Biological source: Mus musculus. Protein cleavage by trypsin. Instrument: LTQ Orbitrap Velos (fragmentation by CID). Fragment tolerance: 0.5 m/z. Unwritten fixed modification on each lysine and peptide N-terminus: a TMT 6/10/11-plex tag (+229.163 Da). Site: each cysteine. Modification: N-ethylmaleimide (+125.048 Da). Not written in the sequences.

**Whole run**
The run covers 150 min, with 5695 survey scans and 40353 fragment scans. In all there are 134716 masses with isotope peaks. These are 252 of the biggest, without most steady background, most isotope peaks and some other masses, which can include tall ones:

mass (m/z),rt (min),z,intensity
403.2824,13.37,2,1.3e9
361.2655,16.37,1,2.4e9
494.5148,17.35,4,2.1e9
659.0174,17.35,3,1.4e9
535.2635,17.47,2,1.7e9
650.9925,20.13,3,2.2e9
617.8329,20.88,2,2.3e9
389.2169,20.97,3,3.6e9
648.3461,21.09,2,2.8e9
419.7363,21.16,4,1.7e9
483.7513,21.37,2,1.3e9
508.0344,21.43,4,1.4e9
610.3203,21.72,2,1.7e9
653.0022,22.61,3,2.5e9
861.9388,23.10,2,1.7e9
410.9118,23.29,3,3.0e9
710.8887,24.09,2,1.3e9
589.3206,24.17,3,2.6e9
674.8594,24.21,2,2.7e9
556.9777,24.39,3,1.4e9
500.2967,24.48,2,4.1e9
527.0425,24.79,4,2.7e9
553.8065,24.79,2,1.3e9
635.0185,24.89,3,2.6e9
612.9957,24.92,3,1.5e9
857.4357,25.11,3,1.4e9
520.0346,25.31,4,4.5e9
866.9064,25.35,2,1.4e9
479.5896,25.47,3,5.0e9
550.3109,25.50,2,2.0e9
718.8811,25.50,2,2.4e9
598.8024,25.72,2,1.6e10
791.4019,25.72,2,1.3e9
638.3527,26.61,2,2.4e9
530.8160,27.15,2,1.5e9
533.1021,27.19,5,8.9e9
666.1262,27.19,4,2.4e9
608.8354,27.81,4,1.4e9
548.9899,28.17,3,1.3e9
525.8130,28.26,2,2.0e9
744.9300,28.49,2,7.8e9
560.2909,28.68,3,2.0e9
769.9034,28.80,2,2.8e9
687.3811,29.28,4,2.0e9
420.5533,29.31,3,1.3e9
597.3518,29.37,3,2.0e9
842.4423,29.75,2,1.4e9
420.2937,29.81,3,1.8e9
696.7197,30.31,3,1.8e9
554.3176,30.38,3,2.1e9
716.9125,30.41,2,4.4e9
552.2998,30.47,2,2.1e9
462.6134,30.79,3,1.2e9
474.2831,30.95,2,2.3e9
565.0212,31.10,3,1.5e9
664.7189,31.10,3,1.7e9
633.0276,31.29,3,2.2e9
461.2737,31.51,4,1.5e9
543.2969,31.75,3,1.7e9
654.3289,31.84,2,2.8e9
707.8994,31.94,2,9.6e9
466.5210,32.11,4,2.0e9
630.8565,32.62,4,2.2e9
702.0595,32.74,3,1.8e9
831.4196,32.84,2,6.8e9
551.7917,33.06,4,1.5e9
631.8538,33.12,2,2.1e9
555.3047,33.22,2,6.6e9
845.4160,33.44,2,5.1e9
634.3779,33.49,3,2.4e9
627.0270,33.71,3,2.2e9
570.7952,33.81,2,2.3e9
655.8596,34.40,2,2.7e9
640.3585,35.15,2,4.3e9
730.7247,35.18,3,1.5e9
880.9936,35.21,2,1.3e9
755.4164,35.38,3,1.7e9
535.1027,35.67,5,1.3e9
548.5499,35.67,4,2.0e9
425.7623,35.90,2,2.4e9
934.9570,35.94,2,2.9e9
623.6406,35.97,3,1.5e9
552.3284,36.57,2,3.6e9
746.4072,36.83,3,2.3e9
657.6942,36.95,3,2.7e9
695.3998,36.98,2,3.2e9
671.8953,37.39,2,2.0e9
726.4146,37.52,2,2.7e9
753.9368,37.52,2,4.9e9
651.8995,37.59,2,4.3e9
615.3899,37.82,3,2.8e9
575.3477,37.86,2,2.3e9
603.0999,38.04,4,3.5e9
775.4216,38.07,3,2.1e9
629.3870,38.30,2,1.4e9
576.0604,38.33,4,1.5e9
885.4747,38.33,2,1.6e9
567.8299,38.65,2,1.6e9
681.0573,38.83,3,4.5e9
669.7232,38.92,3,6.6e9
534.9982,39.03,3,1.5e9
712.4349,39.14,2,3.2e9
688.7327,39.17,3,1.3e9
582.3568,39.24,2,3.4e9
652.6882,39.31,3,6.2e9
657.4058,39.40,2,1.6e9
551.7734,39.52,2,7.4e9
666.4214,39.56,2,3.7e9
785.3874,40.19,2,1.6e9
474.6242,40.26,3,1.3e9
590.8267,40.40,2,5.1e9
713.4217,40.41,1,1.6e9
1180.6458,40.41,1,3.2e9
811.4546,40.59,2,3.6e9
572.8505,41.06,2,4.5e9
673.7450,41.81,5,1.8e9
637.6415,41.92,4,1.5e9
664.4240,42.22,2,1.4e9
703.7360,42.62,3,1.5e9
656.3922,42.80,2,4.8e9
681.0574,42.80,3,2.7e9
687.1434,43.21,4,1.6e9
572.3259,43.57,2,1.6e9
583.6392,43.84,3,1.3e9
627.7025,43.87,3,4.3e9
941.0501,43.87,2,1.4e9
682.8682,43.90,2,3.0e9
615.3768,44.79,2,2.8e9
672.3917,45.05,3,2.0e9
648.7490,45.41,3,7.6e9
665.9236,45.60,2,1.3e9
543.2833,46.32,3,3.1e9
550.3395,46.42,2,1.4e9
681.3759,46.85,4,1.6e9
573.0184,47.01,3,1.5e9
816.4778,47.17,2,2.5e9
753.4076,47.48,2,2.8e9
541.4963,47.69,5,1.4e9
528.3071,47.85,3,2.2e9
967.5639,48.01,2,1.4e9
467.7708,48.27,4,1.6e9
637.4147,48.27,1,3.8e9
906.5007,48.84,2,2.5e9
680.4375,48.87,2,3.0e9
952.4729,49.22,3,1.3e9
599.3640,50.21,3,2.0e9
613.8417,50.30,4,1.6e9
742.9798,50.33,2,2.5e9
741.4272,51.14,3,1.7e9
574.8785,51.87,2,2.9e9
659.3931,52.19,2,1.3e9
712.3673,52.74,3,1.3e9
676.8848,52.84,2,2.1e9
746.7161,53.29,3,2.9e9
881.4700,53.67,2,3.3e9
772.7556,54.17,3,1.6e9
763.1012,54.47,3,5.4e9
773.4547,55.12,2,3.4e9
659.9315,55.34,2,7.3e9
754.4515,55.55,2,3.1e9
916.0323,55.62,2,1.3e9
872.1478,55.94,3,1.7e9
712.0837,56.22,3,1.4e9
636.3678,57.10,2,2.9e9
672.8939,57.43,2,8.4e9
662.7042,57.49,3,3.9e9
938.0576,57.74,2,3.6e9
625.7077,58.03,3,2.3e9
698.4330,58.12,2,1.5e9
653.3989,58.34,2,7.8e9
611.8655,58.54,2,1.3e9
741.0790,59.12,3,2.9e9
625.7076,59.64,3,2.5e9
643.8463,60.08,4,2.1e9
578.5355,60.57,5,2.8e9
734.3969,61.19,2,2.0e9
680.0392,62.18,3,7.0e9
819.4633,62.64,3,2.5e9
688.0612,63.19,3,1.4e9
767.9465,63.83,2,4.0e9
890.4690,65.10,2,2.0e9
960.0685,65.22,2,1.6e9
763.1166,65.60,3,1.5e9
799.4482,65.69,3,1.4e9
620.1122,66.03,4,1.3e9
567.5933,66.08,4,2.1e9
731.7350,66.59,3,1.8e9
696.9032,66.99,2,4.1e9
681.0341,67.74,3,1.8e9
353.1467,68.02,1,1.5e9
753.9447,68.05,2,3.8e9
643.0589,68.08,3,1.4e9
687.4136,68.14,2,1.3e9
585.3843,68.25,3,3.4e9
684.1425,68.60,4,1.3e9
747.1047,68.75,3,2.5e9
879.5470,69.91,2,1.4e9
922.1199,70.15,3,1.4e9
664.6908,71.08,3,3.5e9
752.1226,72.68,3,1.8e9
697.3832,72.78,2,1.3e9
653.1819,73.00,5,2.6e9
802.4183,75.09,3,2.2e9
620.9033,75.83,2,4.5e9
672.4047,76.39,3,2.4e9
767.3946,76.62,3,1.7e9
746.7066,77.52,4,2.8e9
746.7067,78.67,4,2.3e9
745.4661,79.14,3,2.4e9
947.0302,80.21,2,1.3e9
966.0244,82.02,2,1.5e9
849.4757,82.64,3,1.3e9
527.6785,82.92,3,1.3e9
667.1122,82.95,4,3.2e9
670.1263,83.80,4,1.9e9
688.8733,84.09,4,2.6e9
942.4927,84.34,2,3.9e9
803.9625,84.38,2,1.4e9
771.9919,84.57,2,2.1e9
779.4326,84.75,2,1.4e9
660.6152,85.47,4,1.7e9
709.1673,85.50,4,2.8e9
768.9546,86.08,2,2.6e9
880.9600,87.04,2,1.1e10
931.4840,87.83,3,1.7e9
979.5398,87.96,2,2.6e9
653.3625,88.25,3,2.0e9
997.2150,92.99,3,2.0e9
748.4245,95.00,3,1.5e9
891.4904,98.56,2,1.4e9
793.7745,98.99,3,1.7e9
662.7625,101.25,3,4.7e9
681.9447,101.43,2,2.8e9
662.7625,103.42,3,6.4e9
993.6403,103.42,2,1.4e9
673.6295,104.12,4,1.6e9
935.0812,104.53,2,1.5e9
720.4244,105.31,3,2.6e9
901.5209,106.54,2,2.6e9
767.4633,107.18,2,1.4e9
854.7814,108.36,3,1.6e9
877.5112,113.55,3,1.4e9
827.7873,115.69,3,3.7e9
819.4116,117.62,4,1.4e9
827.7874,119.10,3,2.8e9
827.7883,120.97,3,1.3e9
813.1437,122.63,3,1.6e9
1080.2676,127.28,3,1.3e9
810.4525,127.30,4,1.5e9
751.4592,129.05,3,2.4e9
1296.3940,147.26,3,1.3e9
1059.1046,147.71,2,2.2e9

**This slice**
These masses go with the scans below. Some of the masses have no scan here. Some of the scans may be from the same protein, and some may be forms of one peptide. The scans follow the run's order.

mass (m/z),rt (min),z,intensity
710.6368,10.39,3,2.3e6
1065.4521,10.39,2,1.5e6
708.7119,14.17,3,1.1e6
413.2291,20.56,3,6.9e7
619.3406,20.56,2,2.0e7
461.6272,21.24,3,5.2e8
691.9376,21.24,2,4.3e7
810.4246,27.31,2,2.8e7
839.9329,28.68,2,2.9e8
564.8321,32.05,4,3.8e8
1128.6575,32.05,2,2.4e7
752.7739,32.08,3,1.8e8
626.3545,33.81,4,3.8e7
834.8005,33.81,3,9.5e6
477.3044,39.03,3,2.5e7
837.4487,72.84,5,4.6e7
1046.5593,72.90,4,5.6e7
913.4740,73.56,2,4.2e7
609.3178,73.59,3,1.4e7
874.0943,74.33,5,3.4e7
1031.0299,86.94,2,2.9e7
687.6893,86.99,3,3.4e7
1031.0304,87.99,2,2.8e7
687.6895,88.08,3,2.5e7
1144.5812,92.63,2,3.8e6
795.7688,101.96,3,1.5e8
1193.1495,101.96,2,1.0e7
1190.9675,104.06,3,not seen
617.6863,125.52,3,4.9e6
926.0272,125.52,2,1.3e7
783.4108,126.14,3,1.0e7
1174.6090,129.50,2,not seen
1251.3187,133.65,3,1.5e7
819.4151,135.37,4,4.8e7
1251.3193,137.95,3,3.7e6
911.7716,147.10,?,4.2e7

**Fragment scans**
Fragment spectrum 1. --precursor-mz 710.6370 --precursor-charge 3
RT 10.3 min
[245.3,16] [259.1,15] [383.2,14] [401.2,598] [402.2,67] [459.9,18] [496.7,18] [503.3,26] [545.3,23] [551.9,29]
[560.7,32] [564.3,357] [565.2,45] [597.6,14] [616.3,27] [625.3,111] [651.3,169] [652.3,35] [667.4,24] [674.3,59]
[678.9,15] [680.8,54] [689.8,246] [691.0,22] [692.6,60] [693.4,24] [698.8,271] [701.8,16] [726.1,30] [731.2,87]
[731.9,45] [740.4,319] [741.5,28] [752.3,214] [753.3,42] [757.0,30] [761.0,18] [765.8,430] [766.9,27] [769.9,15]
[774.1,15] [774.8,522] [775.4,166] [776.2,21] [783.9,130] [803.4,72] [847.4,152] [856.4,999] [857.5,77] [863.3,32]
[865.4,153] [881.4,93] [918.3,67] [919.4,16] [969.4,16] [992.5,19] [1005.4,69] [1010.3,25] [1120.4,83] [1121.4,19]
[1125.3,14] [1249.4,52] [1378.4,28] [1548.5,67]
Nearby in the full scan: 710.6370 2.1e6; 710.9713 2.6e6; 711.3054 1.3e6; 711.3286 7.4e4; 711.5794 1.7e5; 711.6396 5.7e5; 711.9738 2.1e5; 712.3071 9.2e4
Peak annotations: y3 at 401.2, y4 at 564.3, y5 at 651.3, y6 at 752.3, y7 at 881.4, y8 at 1010.3, b3 at 545.3, b4 at 674.3, b5 at 803.4, b6 at 918.3, b7 at 1005.4, b8 at 1120.4, b8^2+ at 560.7, b9 at 1249.4, b9^2+ at 625.3, b10 at 1378.4, b10^2+ at 689.8, b11^2+ at 740.4, b12^2+ at 783.9, b13^2+ at 865.4, y7-H2O at 863.3, b8-H2O^2+ at 551.9, b9-H2O^2+ at 616.3, b10-H2O^2+ at 680.8, b11-H2O^2+ at 731.2, b12-H2O at 1548.5, b12-H2O^2+ at 774.8, b13-H2O^2+ at 856.4, y4 M+1 at 565.2, y5 M+1 at 652.3, y6 M+1 at 753.3, b6 M+1 at 919.4, b8 M+1 at 1121.4
Rank 1: EADEEDSDEETSYPER
Confidence: almost certain, 99%
Alternatives: n/a
Source protein: Mitochondrial transcription rescue factor 1 (Mtres1, Q9CQF4)

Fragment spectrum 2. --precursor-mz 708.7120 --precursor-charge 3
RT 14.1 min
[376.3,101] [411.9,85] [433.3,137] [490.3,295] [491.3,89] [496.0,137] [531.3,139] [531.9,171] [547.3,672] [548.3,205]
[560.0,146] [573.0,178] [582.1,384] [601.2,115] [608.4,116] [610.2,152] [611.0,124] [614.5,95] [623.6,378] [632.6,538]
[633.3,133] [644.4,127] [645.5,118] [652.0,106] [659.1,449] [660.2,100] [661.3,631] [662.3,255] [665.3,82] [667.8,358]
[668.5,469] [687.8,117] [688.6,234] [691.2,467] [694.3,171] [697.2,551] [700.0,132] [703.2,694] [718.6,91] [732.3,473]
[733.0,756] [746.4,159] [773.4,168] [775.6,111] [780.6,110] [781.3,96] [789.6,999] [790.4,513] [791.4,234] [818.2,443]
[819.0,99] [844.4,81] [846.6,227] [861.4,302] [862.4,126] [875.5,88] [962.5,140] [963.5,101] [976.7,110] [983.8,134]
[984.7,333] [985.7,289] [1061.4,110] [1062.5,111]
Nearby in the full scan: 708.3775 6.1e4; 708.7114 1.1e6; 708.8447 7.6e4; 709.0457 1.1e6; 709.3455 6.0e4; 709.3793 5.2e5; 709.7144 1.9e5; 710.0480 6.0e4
Peak annotations: y1 at 376.3, y2 at 433.3, y3 at 490.3, y4 at 547.3, y5 at 661.3, y6 at 790.4, y7 at 861.4, y8 at 962.5, y12^2+ at 652.0, b5^2+ at 411.9, b7^2+ at 496.0, b8^2+ at 531.3, b9^2+ at 582.1, b10^2+ at 632.6, b11^2+ at 667.8, b12^2+ at 732.3, b13^2+ at 789.6, b14^2+ at 818.2, b15^2+ at 846.6, y5-NH3 at 644.4, y6-NH3 at 773.4, y7-NH3 at 844.4, y3 M+1 at 491.3, y4 M+1 at 548.3, y5 M+1 at 662.3, y6 M+1 at 791.4, y7 M+1 at 862.4, y8 M+1 at 963.5
Rank 1: GREYSPAATTAENGGGK
Confidence: almost certain, 99%
Alternatives: n/a
Source protein: Sodium/potassium-transporting ATPase subunit alpha-2 (Atp1a2, Q6PIE5)

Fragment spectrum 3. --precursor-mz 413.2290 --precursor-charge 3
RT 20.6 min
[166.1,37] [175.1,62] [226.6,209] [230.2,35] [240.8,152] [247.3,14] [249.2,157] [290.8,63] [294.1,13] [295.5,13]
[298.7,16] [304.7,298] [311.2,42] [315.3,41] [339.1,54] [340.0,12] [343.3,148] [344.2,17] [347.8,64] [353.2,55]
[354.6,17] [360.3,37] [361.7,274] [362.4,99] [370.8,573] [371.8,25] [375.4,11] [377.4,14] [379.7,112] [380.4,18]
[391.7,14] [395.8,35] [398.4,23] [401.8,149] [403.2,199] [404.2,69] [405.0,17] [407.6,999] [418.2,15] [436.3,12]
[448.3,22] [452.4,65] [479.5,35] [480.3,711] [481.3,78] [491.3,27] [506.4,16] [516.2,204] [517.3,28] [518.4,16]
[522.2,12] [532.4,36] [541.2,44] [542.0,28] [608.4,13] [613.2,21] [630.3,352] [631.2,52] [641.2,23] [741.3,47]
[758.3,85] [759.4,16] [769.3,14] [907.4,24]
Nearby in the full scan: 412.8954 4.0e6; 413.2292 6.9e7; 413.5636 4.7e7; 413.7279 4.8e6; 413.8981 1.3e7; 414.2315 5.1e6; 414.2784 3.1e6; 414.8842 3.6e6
Peak annotations: y1 at 175.1, y2 at 403.2, y3 at 516.2, y4 at 630.3, y5 at 758.3, y5^2+ at 379.7, y6^2+ at 448.3, b1 at 343.3, b2 at 480.3, b2^2+ at 240.8, b3^2+ at 304.7, b4^2+ at 361.7, b6^2+ at 532.4, y4-NH3 at 613.2, y5-NH3 at 741.3, a1 at 315.3, a2 at 452.4, precursor-H2O^3+ at 407.6, y2 M+1 at 404.2, b2 M+1 at 481.3, y3 M+1 at 517.3, y4 M+1 at 631.2, y5 M+1 at 759.4
Rank 1: LHQNICR
Confidence: almost certain, 99%
Alternatives: n/a
Source protein: Phenylalanine--tRNA ligase beta subunit (Farsb, Q9WUA2)

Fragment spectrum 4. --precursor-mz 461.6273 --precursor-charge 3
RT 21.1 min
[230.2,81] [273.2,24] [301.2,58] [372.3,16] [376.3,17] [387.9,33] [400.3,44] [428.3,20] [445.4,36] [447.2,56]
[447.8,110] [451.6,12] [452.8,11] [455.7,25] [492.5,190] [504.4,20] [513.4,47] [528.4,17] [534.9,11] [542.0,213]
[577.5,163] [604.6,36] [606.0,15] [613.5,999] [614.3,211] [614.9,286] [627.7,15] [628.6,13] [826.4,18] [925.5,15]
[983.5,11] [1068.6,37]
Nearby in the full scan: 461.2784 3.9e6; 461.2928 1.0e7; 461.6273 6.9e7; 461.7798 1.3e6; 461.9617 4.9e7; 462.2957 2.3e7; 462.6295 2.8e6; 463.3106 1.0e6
Peak annotations: y1 at 376.3, y2 at 513.4, y7^2+ at 492.5, y8^2+ at 542.0, b1 at 301.2, b2 at 400.3, b4 at 613.5, a1 at 273.2, precursor-H2O^3+ at 455.7, b4 M+1 at 614.3
Rank 1: AVGRGLSHK
Confidence: highly likely, 95%
Alternatives: n/a
Source protein: Proline-rich coiled-coil 2C (Prrc2c, S4R294)

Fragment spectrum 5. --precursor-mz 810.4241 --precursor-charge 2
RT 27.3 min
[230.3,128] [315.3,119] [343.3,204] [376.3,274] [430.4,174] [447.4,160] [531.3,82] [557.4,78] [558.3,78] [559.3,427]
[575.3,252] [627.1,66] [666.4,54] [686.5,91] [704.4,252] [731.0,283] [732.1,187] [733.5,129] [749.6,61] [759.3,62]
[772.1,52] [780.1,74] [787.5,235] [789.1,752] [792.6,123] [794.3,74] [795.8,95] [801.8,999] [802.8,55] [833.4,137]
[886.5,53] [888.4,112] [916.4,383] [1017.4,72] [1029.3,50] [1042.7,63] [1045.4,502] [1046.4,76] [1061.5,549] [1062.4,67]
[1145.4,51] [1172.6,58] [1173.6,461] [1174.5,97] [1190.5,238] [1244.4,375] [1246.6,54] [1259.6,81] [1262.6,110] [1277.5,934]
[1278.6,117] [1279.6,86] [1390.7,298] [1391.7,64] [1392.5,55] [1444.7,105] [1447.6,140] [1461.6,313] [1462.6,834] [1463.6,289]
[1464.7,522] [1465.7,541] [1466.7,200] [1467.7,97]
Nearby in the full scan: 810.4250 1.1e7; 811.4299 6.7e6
Peak annotations: y1 at 376.3, y2 at 447.4, y3 at 575.3, y4 at 704.4, y5 at 833.4, y6 at 1061.5, y7 at 1190.5, y8 at 1277.5, b1 at 343.3, b2 at 430.4, b3 at 559.3, b4 at 787.5, b5 at 916.4, b6 at 1045.4, b7 at 1173.6, b8 at 1244.4, y3-H2O at 557.4, y3-NH3 at 558.3, y7-H2O at 1172.6, y8-H2O at 1259.6, a1 at 315.3, a3 at 531.3, a4 at 759.3, a5 at 888.4, a6 at 1017.4, precursor-H2O^2+ at 801.8, b6 M+1 at 1046.4, y6 M+1 at 1062.4, b7 M+1 at 1174.5, y8 M+1 at 1278.6
Rank 1: LSECEEQAK
Confidence: almost certain, 99%
Alternatives: n/a
Source protein: Staphylococcal nuclease domain-containing protein 1 (Snd1, Q78PY7)

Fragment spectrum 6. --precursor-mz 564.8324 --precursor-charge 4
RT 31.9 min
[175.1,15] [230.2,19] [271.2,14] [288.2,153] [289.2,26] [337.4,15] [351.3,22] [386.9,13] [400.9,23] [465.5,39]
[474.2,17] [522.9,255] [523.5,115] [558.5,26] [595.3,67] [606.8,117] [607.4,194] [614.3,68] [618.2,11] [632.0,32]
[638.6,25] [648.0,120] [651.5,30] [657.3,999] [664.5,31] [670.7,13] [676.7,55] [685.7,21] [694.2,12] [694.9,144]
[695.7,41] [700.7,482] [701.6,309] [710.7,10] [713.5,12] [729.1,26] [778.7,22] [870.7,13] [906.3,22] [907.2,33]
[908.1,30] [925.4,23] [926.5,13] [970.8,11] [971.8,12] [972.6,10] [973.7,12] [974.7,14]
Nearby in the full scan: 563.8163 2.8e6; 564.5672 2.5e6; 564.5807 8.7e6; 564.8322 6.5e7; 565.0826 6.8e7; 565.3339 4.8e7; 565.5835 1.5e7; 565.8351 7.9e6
Peak annotations: y2 at 288.2, y8^2+ at 606.8, y9^2+ at 664.5, y10^2+ at 729.1, y11^2+ at 778.7, y12^3+ at 638.6, b2^2+ at 351.3, b3^2+ at 400.9, b4^2+ at 465.5, b5^2+ at 522.9, b6^2+ at 558.5, b7^2+ at 632.0, b11^3+ at 657.3, b12^3+ at 694.9
Rank 1: NKVEDAFYKGELR
Confidence: almost certain, 99%
Alternatives: n/a
Source protein: Mitochondrial transcription rescue factor 1 (Mtres1, Q9CQF4)

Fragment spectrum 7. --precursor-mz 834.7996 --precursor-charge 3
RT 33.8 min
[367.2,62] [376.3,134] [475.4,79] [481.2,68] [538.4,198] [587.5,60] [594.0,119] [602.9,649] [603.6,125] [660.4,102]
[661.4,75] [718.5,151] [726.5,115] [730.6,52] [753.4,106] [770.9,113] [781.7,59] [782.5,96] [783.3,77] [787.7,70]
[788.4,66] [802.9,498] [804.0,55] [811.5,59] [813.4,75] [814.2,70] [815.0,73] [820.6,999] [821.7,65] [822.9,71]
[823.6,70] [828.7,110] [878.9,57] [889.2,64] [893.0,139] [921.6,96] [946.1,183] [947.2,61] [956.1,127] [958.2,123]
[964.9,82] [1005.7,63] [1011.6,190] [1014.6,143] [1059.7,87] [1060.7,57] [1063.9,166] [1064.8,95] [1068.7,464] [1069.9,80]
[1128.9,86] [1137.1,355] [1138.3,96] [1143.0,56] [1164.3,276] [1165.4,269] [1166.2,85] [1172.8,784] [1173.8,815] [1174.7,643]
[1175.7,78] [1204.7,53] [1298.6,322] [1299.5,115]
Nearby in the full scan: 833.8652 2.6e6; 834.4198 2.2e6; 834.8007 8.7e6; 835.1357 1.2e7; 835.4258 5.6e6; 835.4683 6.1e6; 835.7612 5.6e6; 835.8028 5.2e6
Peak annotations: y1 at 376.3, y2 at 475.4, y5 at 718.5, y6^2+ at 538.4, y7 at 1204.7, y7^2+ at 602.9, y8^2+ at 660.4, y9^2+ at 753.4, y12^2+ at 889.2, y13^2+ at 946.1, y14^2+ at 1011.6, y15^2+ at 1068.7, b1 at 367.2, b2 at 481.2, b4 at 726.5, b9 at 1298.6, b11^2+ at 893.0, b12^2+ at 921.6, b13^2+ at 964.9, b14^2+ at 1014.6, b15^2+ at 1063.9, y11-H2O^2+ at 823.6, y15-H2O^2+ at 1059.7, b13-H2O^2+ at 956.1, b14-H2O^2+ at 1005.7, a5 at 811.5, b9 M+1 at 1299.5
Rank 1: HNMNIGTWDEKGSVVK
Confidence: almost certain, 99%
Alternatives: n/a
Source protein: YTH domain-containing family protein 3 (Ythdf3, Q8BYK6)

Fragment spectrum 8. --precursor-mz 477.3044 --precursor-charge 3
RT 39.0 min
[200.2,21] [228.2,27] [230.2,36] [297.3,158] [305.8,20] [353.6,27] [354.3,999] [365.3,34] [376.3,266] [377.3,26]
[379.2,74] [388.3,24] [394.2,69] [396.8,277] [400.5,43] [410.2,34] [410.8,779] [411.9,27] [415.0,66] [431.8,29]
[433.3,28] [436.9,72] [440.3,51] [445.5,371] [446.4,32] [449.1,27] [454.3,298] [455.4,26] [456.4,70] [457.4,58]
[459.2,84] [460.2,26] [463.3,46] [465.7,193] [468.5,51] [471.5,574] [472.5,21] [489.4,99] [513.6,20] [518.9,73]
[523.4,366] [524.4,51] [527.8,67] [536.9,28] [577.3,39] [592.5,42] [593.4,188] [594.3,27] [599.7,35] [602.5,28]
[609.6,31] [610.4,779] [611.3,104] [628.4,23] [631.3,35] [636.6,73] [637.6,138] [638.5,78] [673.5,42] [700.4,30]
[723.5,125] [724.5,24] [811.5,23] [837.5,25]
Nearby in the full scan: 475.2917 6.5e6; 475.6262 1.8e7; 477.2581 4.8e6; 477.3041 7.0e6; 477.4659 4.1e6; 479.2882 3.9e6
Peak annotations: y1 at 376.3, y2 at 523.4, y3 at 610.4, y4 at 723.5, y5 at 837.5, b2 at 456.4, b3 at 593.4, b3^2+ at 297.3, b4^2+ at 354.3, b5^2+ at 410.8, b6^2+ at 454.3, b7^2+ at 527.8, b6-H2O^2+ at 445.5, precursor-H2O^3+ at 471.5, y1 M+1 at 377.3, y2 M+1 at 524.4, b3 M+1 at 594.3, y3 M+1 at 611.3, y4 M+1 at 724.5
Rank 1: LIHNLSFK
Confidence: almost certain, 99%
Alternatives: n/a
Source protein: N-sulfoglucosamine sulfohydrolase (Sgsh, Q9JHK6)

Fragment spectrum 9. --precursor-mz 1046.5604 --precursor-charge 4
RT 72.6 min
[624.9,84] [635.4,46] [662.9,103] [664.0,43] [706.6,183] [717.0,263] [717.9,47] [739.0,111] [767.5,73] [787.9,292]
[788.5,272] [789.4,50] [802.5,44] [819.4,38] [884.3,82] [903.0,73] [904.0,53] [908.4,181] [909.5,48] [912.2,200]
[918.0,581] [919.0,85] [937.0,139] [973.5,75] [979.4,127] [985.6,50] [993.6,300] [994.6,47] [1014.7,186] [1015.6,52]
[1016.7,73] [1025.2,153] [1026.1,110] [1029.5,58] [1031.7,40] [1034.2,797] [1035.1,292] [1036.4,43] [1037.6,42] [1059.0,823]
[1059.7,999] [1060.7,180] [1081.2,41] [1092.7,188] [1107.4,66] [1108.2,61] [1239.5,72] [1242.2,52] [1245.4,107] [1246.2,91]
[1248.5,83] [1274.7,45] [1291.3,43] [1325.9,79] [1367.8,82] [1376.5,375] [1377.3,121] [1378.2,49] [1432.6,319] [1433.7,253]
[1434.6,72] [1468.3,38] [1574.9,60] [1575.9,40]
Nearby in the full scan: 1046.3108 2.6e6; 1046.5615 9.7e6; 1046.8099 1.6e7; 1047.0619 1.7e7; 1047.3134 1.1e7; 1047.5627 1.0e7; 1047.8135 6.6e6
Peak annotations: y8 at 908.4, y9 at 1036.4, y11 at 1248.5, y11^2+ at 624.9, y13 at 1432.6, y13^2+ at 717.0, y14^2+ at 767.5, y18^2+ at 985.6, y19^2+ at 1034.2, b8 at 1574.9, b8^2+ at 787.9, b12^2+ at 993.6, b13^2+ at 1059.0, b18^2+ at 1325.9, b18^3+ at 884.3, b19^2+ at 1376.5, b19^3+ at 918.0, b21^2+ at 1468.3, b21^3+ at 979.4, b24^3+ at 1092.7, b28^3+ at 1245.4, y19-H2O^2+ at 1025.2, y17^2+ or b11^2+ at 937.0, y8 M+1 at 909.5, y13 M+1 at 1433.7, b8 M+1 at 1575.9
Rank 1: AKDKESLDPSNLMPPPNQTPSPDQPFTLSTSR
Confidence: highly likely, 90%
Alternatives: n/a
Source protein: Holocytochrome c-type synthase (Hccs, P53702)

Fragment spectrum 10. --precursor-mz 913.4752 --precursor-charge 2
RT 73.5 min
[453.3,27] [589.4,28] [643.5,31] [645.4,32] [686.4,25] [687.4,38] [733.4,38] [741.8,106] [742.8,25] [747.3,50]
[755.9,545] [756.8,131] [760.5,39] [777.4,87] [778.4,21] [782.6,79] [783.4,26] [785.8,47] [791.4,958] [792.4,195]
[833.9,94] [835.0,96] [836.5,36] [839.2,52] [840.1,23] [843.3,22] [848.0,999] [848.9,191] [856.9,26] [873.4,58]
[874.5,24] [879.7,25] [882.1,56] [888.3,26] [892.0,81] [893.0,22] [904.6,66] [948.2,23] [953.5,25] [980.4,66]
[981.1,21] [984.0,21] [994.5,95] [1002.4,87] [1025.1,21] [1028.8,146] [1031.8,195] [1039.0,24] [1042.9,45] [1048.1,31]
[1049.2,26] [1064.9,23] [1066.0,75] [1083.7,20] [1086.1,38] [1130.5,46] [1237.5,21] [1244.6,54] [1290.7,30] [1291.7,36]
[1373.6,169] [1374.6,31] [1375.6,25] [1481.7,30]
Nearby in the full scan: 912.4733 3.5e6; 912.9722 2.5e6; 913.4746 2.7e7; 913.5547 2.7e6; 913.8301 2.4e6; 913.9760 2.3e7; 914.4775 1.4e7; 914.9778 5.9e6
Peak annotations: y4 at 453.3, y8 at 953.5, y11 at 1237.5, y13 at 1481.7, y13^2+ at 741.8, b3 at 589.4, b5 at 760.5, b6 at 873.4, b7 at 1002.4, b8 at 1130.5, b9 at 1244.6, b10 at 1373.6, b11^2+ at 755.9, b12^2+ at 791.4, b13^2+ at 848.0, b6 M+1 at 874.5, b10 M+1 at 1374.6
Rank 1: DLMGNIEQNEHAII
Confidence: almost certain, 99%
Alternatives: n/a
Source protein: Macrophage mannose receptor 1 (Mrc1, Q61830)

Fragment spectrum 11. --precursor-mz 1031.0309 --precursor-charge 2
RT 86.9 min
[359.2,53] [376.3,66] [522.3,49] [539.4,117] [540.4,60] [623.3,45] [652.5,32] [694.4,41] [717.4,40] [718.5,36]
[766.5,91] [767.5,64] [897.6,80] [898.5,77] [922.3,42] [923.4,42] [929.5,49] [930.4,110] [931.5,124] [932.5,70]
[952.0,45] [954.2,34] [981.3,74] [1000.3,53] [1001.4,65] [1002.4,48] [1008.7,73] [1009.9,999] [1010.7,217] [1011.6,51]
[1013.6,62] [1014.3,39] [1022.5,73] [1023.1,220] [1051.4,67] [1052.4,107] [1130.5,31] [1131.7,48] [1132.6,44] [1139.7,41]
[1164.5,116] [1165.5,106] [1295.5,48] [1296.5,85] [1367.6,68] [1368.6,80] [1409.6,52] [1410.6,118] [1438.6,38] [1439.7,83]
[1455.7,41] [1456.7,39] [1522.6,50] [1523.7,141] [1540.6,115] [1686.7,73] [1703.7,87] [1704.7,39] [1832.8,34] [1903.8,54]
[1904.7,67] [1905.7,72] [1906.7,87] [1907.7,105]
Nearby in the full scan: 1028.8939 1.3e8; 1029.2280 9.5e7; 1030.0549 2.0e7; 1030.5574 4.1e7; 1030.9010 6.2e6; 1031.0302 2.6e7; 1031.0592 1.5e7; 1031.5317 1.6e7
Peak annotations: y1 at 376.3, y2 at 539.4, y3 at 652.5, y4 at 766.5, y5 at 897.6, y7 at 1139.7, y8 at 1367.6, b1 at 359.2, b2 at 522.3, b3 at 623.3, b4 at 694.4, b6 at 1051.4, b7 at 1164.5, b8 at 1295.5, b9 at 1409.6, b10 at 1522.6, b7 M+1 at 1165.5
Rank 1: EYTACELMNIYK
Confidence: almost certain, 99%
Alternatives: n/a
Source protein: Phenylalanine--tRNA ligase beta subunit (Farsb, Q9WUA2)

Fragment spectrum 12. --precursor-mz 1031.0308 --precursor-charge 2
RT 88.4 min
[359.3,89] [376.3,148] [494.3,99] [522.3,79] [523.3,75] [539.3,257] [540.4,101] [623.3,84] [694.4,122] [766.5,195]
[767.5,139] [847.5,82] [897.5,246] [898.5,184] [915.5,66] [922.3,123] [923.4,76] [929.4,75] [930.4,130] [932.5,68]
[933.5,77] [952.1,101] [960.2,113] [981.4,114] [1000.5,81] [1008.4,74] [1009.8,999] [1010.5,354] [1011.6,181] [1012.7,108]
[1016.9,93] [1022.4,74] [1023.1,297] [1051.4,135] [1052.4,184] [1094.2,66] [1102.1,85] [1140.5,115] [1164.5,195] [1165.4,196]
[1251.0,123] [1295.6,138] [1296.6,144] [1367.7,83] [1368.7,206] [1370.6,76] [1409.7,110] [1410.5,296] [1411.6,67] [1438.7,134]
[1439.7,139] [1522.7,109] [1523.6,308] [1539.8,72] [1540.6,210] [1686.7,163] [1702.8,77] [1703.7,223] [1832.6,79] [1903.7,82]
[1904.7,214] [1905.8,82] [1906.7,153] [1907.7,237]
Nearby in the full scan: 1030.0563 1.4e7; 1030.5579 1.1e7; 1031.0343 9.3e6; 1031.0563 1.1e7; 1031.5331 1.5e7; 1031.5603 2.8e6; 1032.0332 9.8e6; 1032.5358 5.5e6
Same precursor as scan 11, but 2 min later. The peaks in common include scan 11's b8, b9, b10, y1, y2, y4, y5 and y8.
Peak annotations: y1 at 376.3, y2 at 539.3, y4 at 766.5, y5 at 897.5, y6 at 1010.5, y8 at 1367.7, y9 at 1438.7, y10 at 1539.8, y11 at 1702.8, b1 at 359.3, b3 at 623.3, b4 at 694.4, b5 at 922.3, b6 at 1051.4, b7 at 1164.5, b8 at 1295.6, b9 at 1409.7, b10 at 1522.7, a2 at 494.3, y2 M+1 at 540.4, b5 M+1 at 923.4, y6 M+1 at 1011.6, y9 M+1 at 1439.7
Rank 1: EYTACELMNIYK
Confidence: almost certain, 99%
Alternatives: n/a
Source protein: Phenylalanine--tRNA ligase beta subunit (Farsb, Q9WUA2)

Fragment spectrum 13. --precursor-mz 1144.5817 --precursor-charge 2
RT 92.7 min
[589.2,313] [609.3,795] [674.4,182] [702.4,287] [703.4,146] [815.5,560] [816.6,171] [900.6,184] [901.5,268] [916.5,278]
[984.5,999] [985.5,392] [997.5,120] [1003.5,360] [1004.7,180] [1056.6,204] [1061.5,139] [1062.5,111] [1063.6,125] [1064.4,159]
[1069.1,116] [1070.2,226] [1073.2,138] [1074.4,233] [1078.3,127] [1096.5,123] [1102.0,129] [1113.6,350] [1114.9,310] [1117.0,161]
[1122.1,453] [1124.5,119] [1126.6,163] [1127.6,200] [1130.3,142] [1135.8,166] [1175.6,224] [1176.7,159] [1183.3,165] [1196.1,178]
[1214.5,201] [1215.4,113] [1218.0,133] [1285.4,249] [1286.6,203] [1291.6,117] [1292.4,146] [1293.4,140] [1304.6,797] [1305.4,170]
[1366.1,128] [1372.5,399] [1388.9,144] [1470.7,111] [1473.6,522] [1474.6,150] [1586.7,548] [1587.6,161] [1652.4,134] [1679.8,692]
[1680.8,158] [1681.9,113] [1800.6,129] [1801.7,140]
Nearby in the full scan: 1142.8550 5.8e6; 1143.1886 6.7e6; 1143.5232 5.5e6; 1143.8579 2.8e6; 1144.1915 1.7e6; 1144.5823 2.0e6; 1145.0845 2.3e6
Peak annotations: y5 at 609.3, y8 at 984.5, y9 at 1113.6, y10 at 1214.5, y11 at 1285.4, y12 at 1372.5, y13 at 1473.6, y14 at 1586.7, b3 at 589.2, b4 at 702.4, b5 at 815.5, b6 at 916.5, b7 at 1003.5, b9 at 1175.6, b10 at 1304.6, b13 at 1679.8, b8-H2O at 1056.6, a4 at 674.4, precursor-H2O^2+ at 1135.8, b4 M+1 at 703.4, b5 M+1 at 816.6, y8 M+1 at 985.5, b7 M+1 at 1004.7, b9 M+1 at 1176.7, y10 M+1 at 1215.4, y13 M+1 at 1474.6, y14 M+1 at 1587.6, b13 M+1 at 1680.8
Rank 1: MNNILTSATEPYDLSFSR
Confidence: almost certain, 99%
Alternatives: n/a
Source protein: Protein shisa-6 (Shisa6, Q3UH99)

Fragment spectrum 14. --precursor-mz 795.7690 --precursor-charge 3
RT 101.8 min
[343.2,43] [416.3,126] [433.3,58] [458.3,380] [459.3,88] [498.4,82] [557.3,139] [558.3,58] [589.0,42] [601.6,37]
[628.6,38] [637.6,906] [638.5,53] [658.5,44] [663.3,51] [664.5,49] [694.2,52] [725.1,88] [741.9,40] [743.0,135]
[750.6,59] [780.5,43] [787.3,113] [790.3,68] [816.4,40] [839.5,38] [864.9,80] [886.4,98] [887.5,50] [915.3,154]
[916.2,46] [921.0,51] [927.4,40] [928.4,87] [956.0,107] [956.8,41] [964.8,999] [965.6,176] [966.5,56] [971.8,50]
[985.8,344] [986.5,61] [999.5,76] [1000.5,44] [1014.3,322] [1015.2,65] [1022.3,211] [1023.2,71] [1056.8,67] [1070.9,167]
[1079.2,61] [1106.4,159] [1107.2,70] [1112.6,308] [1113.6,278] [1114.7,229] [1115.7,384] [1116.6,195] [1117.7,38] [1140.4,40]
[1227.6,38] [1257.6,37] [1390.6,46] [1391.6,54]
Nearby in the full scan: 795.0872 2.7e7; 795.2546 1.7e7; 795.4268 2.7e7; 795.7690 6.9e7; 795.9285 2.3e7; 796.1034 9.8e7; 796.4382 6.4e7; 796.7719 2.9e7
Peak annotations: y4 at 416.3, y6 at 658.5, y7 at 886.4, y8 at 999.5, y9 at 1112.6, y10 at 1227.6, y11 at 1390.6, y15^2+ at 915.3, y16^2+ at 964.8, y17^2+ at 1022.3, b1 at 343.2, b2 at 458.3, b3 at 557.3, b6 at 839.5, b7^2+ at 498.4, b9^2+ at 637.6, b11^2+ at 750.6, b13^2+ at 921.0, b14^2+ at 985.8, b15^2+ at 1014.3, b16^2+ at 1070.9, b17^2+ at 1106.4, y16-NH3^2+ or y16-H2O^2+ at 956.0, b2 M+1 at 459.3, b3 M+1 at 558.3, y7 M+1 at 887.5, y8 M+1 at 1000.5
Rank 1: IDVPANRYDLLCLEGLAR
Confidence: almost certain, 99%
Alternatives: n/a
Source protein: Phenylalanine--tRNA ligase beta subunit (Farsb, Q9WUA2)

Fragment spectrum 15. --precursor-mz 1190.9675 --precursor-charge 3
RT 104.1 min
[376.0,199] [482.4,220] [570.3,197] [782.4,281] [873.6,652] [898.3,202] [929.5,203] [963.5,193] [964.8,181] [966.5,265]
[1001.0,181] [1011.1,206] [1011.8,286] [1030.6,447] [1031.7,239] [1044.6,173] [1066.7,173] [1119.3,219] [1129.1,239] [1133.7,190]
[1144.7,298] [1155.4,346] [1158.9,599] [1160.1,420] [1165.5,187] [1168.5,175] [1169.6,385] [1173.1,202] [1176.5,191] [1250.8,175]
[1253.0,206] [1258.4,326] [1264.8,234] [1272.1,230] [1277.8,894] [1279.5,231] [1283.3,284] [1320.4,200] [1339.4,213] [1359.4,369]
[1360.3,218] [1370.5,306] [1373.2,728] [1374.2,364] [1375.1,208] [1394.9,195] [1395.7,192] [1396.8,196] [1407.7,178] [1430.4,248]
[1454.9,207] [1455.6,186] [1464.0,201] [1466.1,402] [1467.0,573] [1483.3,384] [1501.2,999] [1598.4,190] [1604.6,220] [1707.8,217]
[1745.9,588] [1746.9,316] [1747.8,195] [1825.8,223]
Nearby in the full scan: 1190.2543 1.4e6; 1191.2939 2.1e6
Peak annotations: y1 at 376.0, y4 at 963.5, y4^2+ at 482.4, y7 at 1407.7, y10 at 1745.9, y10^2+ at 873.6, y14^2+ at 1144.7, y16^2+ at 1253.0, y21^2+ at 1501.2, b3 at 570.3, b5 at 782.4, b14 at 1825.8, b21^2+ at 1483.3, b23^2+ at 1598.4, b9-NH3 at 1165.5, b7 or y12^2+ at 966.5, y10 M+1 at 1746.9
Rank 1: LNIPDIATDTQCSVPIQCTDKTEK
Confidence: highly likely, 90%
Alternatives: n/a
Source protein: TRAF family member-associated NF-kappa-B activator (Tank, P70347)

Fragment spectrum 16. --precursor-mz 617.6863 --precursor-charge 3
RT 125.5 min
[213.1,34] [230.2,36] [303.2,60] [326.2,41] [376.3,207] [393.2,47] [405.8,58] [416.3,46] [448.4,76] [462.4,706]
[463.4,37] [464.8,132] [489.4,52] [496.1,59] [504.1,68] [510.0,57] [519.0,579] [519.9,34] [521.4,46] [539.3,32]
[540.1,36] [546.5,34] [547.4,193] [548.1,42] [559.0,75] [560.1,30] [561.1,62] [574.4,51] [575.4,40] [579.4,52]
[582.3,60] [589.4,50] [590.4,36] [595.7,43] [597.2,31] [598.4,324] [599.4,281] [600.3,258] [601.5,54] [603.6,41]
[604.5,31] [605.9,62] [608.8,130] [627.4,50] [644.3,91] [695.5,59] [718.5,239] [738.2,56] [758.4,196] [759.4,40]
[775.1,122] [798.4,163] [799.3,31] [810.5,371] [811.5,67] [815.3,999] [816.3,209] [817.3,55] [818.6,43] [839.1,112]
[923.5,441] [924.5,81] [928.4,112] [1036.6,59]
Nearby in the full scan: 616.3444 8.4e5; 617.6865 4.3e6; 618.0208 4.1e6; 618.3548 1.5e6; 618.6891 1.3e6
Peak annotations: y2 at 303.2, y3 at 416.3, y4 at 644.3, y5 at 758.4, y6 at 815.3, y7 at 928.4, y7^2+ at 464.8, y8^2+ at 521.4, b4 at 598.4, b5 at 695.5, b6 at 810.5, b7 at 923.5, b7^2+ at 462.4, b8 at 1036.6, b8^2+ at 519.0, b9^2+ at 547.4, b11^2+ at 718.5, b12^2+ at 775.1, b13^2+ at 839.1, y6-NH3 at 798.4, y5 M+1 at 759.4, y6-NH3 M+1 at 799.3, b6 M+1 at 811.5, y6 M+1 at 816.3, b7 M+1 at 924.5
Rank 1: VVGLPDLLGNCLQR
Confidence: almost certain, 99%
Alternatives: n/a
Source protein: Telomere length regulation protein TEL2 homolog (Telo2, Q9DC40)

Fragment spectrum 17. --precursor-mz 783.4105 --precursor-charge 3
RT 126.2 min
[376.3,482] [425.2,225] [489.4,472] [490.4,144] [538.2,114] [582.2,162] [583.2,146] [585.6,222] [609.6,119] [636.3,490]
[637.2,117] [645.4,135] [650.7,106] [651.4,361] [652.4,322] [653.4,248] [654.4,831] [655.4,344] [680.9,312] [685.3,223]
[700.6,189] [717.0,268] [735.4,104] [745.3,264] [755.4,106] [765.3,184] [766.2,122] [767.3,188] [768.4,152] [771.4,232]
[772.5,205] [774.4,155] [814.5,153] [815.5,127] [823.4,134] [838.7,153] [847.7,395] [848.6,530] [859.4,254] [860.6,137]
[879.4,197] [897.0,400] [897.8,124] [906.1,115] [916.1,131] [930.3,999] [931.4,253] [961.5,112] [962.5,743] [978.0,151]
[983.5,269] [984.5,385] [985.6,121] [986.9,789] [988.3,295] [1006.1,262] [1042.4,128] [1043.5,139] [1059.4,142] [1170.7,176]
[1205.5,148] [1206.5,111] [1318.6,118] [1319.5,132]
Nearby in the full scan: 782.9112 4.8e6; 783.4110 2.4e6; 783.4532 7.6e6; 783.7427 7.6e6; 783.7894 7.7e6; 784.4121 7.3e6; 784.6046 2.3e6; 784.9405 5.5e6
Peak annotations: y3 at 425.2, y4 at 538.2, y5 at 685.3, y7 at 859.4, y8 at 988.3, y9 at 1059.4, y17^2+ at 930.3, b3 at 489.4, b11^2+ at 645.4, b13^2+ at 745.3, b16^2+ at 906.1, b17^2+ at 962.5, b18^2+ at 1006.1, y6-NH3 at 755.4, y9-NH3 at 1042.4, b11-H2O^2+ at 636.3, b16-H2O^2+ at 897.0, y12^2+ or b12^2+ at 680.9, b3 M+1 at 490.4, y7 M+1 at 860.6
Rank 1: MGASLVSIETAAESSFLSYR
Confidence: highly likely, 90%
Alternatives: n/a
Source protein: Macrophage mannose receptor 1 (Mrc1, Q61830)

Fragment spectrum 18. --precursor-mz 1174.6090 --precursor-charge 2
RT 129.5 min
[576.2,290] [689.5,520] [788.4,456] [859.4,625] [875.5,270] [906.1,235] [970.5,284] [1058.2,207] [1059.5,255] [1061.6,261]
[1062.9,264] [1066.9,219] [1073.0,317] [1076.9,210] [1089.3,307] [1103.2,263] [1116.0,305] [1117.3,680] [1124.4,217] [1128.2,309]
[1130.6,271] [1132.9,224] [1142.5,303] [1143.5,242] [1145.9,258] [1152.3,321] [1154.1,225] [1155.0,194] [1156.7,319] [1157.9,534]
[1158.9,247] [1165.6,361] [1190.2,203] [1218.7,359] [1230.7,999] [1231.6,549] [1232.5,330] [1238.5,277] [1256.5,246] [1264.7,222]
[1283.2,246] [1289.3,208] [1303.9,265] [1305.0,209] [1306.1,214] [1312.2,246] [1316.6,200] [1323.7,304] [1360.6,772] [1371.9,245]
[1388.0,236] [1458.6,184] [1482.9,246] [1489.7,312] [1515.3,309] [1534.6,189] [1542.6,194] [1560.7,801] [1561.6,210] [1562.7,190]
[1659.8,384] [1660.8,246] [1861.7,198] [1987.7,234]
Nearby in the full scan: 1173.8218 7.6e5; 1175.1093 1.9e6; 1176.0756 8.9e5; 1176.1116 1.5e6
Peak annotations: y7 at 859.4, y9 at 1059.5, y10 at 1130.6, y11 at 1231.6, y12 at 1360.6, y14 at 1560.7, y15 at 1659.8, b4 at 576.2, b5 at 689.5, b6 at 788.4, b7 at 875.5, b10 at 1218.7, b13 at 1489.7, b8-H2O at 970.5, precursor-H2O^2+ at 1165.6, y11 M+1 at 1232.5, y14 M+1 at 1561.6, y15 M+1 at 1660.8
Rank 1: MGASLVSIETAAESSFLSYR
Confidence: almost certain, 99%
Alternatives: n/a
Source protein: Macrophage mannose receptor 1 (Mrc1, Q61830)

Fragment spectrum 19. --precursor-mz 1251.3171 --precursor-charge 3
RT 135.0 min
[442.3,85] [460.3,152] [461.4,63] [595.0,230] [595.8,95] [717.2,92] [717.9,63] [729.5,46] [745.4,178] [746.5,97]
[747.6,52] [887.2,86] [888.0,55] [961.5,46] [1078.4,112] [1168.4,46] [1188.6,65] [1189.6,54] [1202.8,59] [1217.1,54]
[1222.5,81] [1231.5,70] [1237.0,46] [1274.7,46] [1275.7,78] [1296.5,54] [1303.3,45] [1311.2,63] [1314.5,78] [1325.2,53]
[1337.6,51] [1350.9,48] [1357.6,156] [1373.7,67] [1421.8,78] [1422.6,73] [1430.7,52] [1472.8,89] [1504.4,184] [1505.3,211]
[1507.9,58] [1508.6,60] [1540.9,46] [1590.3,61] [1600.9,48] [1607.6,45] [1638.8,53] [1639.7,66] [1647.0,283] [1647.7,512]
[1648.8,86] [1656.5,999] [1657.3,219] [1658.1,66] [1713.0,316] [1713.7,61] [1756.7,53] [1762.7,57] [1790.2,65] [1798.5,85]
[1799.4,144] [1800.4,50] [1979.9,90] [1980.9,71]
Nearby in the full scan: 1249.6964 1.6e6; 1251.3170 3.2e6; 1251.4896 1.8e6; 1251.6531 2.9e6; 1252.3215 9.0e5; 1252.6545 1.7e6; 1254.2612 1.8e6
Peak annotations: y4 at 460.3, y7 at 745.4, y9 at 961.5, y11 at 1188.6, y11^2+ at 595.0, y13^2+ at 717.2, y16^2+ at 887.2, y23^2+ at 1275.7, y24^2+ at 1357.6, y25^2+ at 1421.8, y27^2+ at 1507.9, y29^2+ at 1607.6, b2 at 442.3, b9 at 1202.8, b13 at 1638.8, b25^2+ at 1504.4, b28^2+ or y30-H2O^2+ at 1647.0, y4 M+1 at 461.4, y7 M+1 at 746.5, y11 M+1 at 1189.6, b13 M+1 at 1639.7
Rank 1: VLPAQATEYAFAFIQVPQ[Deamidated]DEDARTDAVDSVVR
Confidence: less likely, 20%
Alternatives: VLPAQATEYAFAFIQ[Deamidated]VPQDEDARTDAVDSVVR [less likely, 15%]
Source protein: Staphylococcal nuclease domain-containing protein 1 (Snd1, Q78PY7), if the peptide is right

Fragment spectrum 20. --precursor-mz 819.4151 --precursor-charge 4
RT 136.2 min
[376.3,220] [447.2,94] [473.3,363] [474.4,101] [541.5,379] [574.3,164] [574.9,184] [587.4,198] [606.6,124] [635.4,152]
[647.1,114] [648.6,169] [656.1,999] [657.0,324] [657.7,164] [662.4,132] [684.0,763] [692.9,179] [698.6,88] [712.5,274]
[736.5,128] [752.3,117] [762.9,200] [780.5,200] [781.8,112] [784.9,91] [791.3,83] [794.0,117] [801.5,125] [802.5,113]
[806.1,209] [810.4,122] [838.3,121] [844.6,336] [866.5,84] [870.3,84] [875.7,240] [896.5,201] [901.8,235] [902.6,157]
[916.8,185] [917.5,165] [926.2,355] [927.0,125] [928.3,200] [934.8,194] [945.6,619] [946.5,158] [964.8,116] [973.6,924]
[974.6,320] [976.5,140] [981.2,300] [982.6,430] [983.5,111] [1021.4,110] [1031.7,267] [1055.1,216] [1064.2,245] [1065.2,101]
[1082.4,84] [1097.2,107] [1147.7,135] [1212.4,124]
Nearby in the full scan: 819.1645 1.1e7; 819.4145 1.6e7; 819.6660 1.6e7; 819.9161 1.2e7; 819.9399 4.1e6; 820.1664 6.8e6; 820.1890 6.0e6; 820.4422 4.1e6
Peak annotations: no assignments
Rank 1: not identified

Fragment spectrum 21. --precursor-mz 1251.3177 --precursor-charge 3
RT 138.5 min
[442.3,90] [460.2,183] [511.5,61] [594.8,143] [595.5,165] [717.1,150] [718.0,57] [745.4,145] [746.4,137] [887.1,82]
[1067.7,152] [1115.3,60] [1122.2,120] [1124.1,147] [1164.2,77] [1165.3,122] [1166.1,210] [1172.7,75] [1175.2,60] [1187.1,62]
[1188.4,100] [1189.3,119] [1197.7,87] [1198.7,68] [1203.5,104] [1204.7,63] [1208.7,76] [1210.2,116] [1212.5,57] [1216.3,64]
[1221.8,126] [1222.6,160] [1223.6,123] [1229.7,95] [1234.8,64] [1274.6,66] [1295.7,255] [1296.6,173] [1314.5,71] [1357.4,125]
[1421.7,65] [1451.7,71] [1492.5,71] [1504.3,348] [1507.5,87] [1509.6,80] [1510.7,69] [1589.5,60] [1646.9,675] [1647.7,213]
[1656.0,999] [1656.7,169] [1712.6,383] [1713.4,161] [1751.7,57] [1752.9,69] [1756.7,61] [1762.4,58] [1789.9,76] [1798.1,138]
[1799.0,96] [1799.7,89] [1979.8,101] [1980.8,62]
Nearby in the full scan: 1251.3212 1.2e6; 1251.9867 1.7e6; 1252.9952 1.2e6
Peak annotations: y4 at 460.2, y7 at 745.4, y11 at 1188.4, y11^2+ at 594.8, y13^2+ at 717.1, y16^2+ at 887.1, y21^2+ at 1166.1, y27^2+ at 1507.5, y30^2+ at 1656.0, y31^2+ at 1712.6, b9 at 1203.5, b10 at 1274.6, b11 at 1421.7, b14 at 1752.9, b16 at 1979.8, b25^2+ at 1504.3, b27^2+ at 1589.5, b28^2+ at 1646.9, b20-H2O^2+ at 1216.3, a3 at 511.5, b2 or y4-H2O at 442.3, b16 M+1 at 1980.8
Rank 1: VLPAQ[Deamidated]ATEYAFAFIQVPQDEDARTDAVDSVVR
Confidence: more likely than not, 70%
Alternatives: n/a
Source protein: Staphylococcal nuclease domain-containing protein 1 (Snd1, Q78PY7), if the peptide is right

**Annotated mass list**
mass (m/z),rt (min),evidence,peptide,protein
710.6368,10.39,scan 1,EADEEDSDEETSYPER,Mtres1
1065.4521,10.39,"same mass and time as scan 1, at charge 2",EADEEDSDEETSYPER,Mtres1
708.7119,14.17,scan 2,GREYSPAATTAENGGGK,Atp1a2
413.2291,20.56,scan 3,LHQNICR,Farsb
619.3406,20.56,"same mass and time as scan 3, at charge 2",LHQNICR,Farsb
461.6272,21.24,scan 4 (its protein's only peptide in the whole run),AVGRGLSHK,Prrc2c (rests on one peptide)
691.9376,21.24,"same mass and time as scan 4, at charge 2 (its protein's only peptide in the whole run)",AVGRGLSHK,Prrc2c (rests on one peptide)
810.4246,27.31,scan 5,LSECEEQAK,Snd1
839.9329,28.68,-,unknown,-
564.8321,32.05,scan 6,NKVEDAFYKGELR,Mtres1
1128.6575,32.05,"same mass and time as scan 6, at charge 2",NKVEDAFYKGELR,Mtres1
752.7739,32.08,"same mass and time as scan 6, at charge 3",NKVEDAFYKGELR,Mtres1
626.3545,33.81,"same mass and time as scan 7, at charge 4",HNMNIGTWDEKGSVVK,Ythdf3
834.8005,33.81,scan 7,HNMNIGTWDEKGSVVK,Ythdf3
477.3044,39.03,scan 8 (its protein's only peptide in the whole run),LIHNLSFK,Sgsh (rests on one peptide)
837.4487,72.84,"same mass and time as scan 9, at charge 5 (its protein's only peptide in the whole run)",AKDKESLDPSNLMPPPNQTPSPDQPFTLSTSR,Hccs (rests on one peptide)
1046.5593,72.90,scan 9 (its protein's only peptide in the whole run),AKDKESLDPSNLMPPPNQTPSPDQPFTLSTSR,Hccs (rests on one peptide)
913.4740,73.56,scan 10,DLMGNIEQNEHAII,Mrc1
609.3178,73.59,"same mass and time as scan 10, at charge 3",DLMGNIEQNEHAII,Mrc1
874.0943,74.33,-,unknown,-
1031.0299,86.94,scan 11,EYTACELMNIYK,Farsb
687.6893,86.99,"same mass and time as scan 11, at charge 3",EYTACELMNIYK,Farsb
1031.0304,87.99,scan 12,EYTACELMNIYK,Farsb
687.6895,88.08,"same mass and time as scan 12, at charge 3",EYTACELMNIYK,Farsb
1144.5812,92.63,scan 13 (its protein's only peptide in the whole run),MNNILTSATEPYDLSFSR,Shisa6 (rests on one peptide)
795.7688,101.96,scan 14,IDVPANRYDLLCLEGLAR,Farsb
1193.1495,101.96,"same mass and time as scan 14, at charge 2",IDVPANRYDLLCLEGLAR,Farsb
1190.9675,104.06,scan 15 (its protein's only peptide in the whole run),LNIPDIATDTQCSVPIQCTDKTEK,Tank (rests on one peptide)
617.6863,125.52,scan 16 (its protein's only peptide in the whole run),VVGLPDLLGNCLQR,Telo2 (rests on one peptide)
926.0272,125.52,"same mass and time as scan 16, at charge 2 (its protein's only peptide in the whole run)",VVGLPDLLGNCLQR,Telo2 (rests on one peptide)
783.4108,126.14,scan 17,MGASLVSIETAAESSFLSYR,Mrc1
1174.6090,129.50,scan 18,MGASLVSIETAAESSFLSYR,Mrc1
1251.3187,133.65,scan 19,VLPAQATEYAFAFIQVPQ[Deamidated]DEDARTDAVDSVVR (only a guess),"Snd1, if the peptide is right"
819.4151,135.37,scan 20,unknown,-
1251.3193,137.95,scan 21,VLPAQ[Deamidated]ATEYAFAFIQVPQDEDARTDAVDSVVR (uncertain),"Snd1, if the peptide is right"
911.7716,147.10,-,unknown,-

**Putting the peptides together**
- Scans 1 and 6: 2 peptides of Mitochondrial transcription rescue factor 1 (Mtres1, Q9CQF4). These scans cover residues 100-115 and 157-169 of its 240 residues.
- Scans 3, 11, 12 and 14: 3 peptides of Phenylalanine--tRNA ligase beta subunit (Farsb, Q9WUA2). These scans cover residues 65-82, 146-152 and 191-202 of its 589 residues.
- Scans 10, 17 and 18: 2 peptides of Macrophage mannose receptor 1 (Mrc1, Q61830). These scans cover residues 1265-1284 and 1443-1456 of its 1456 residues.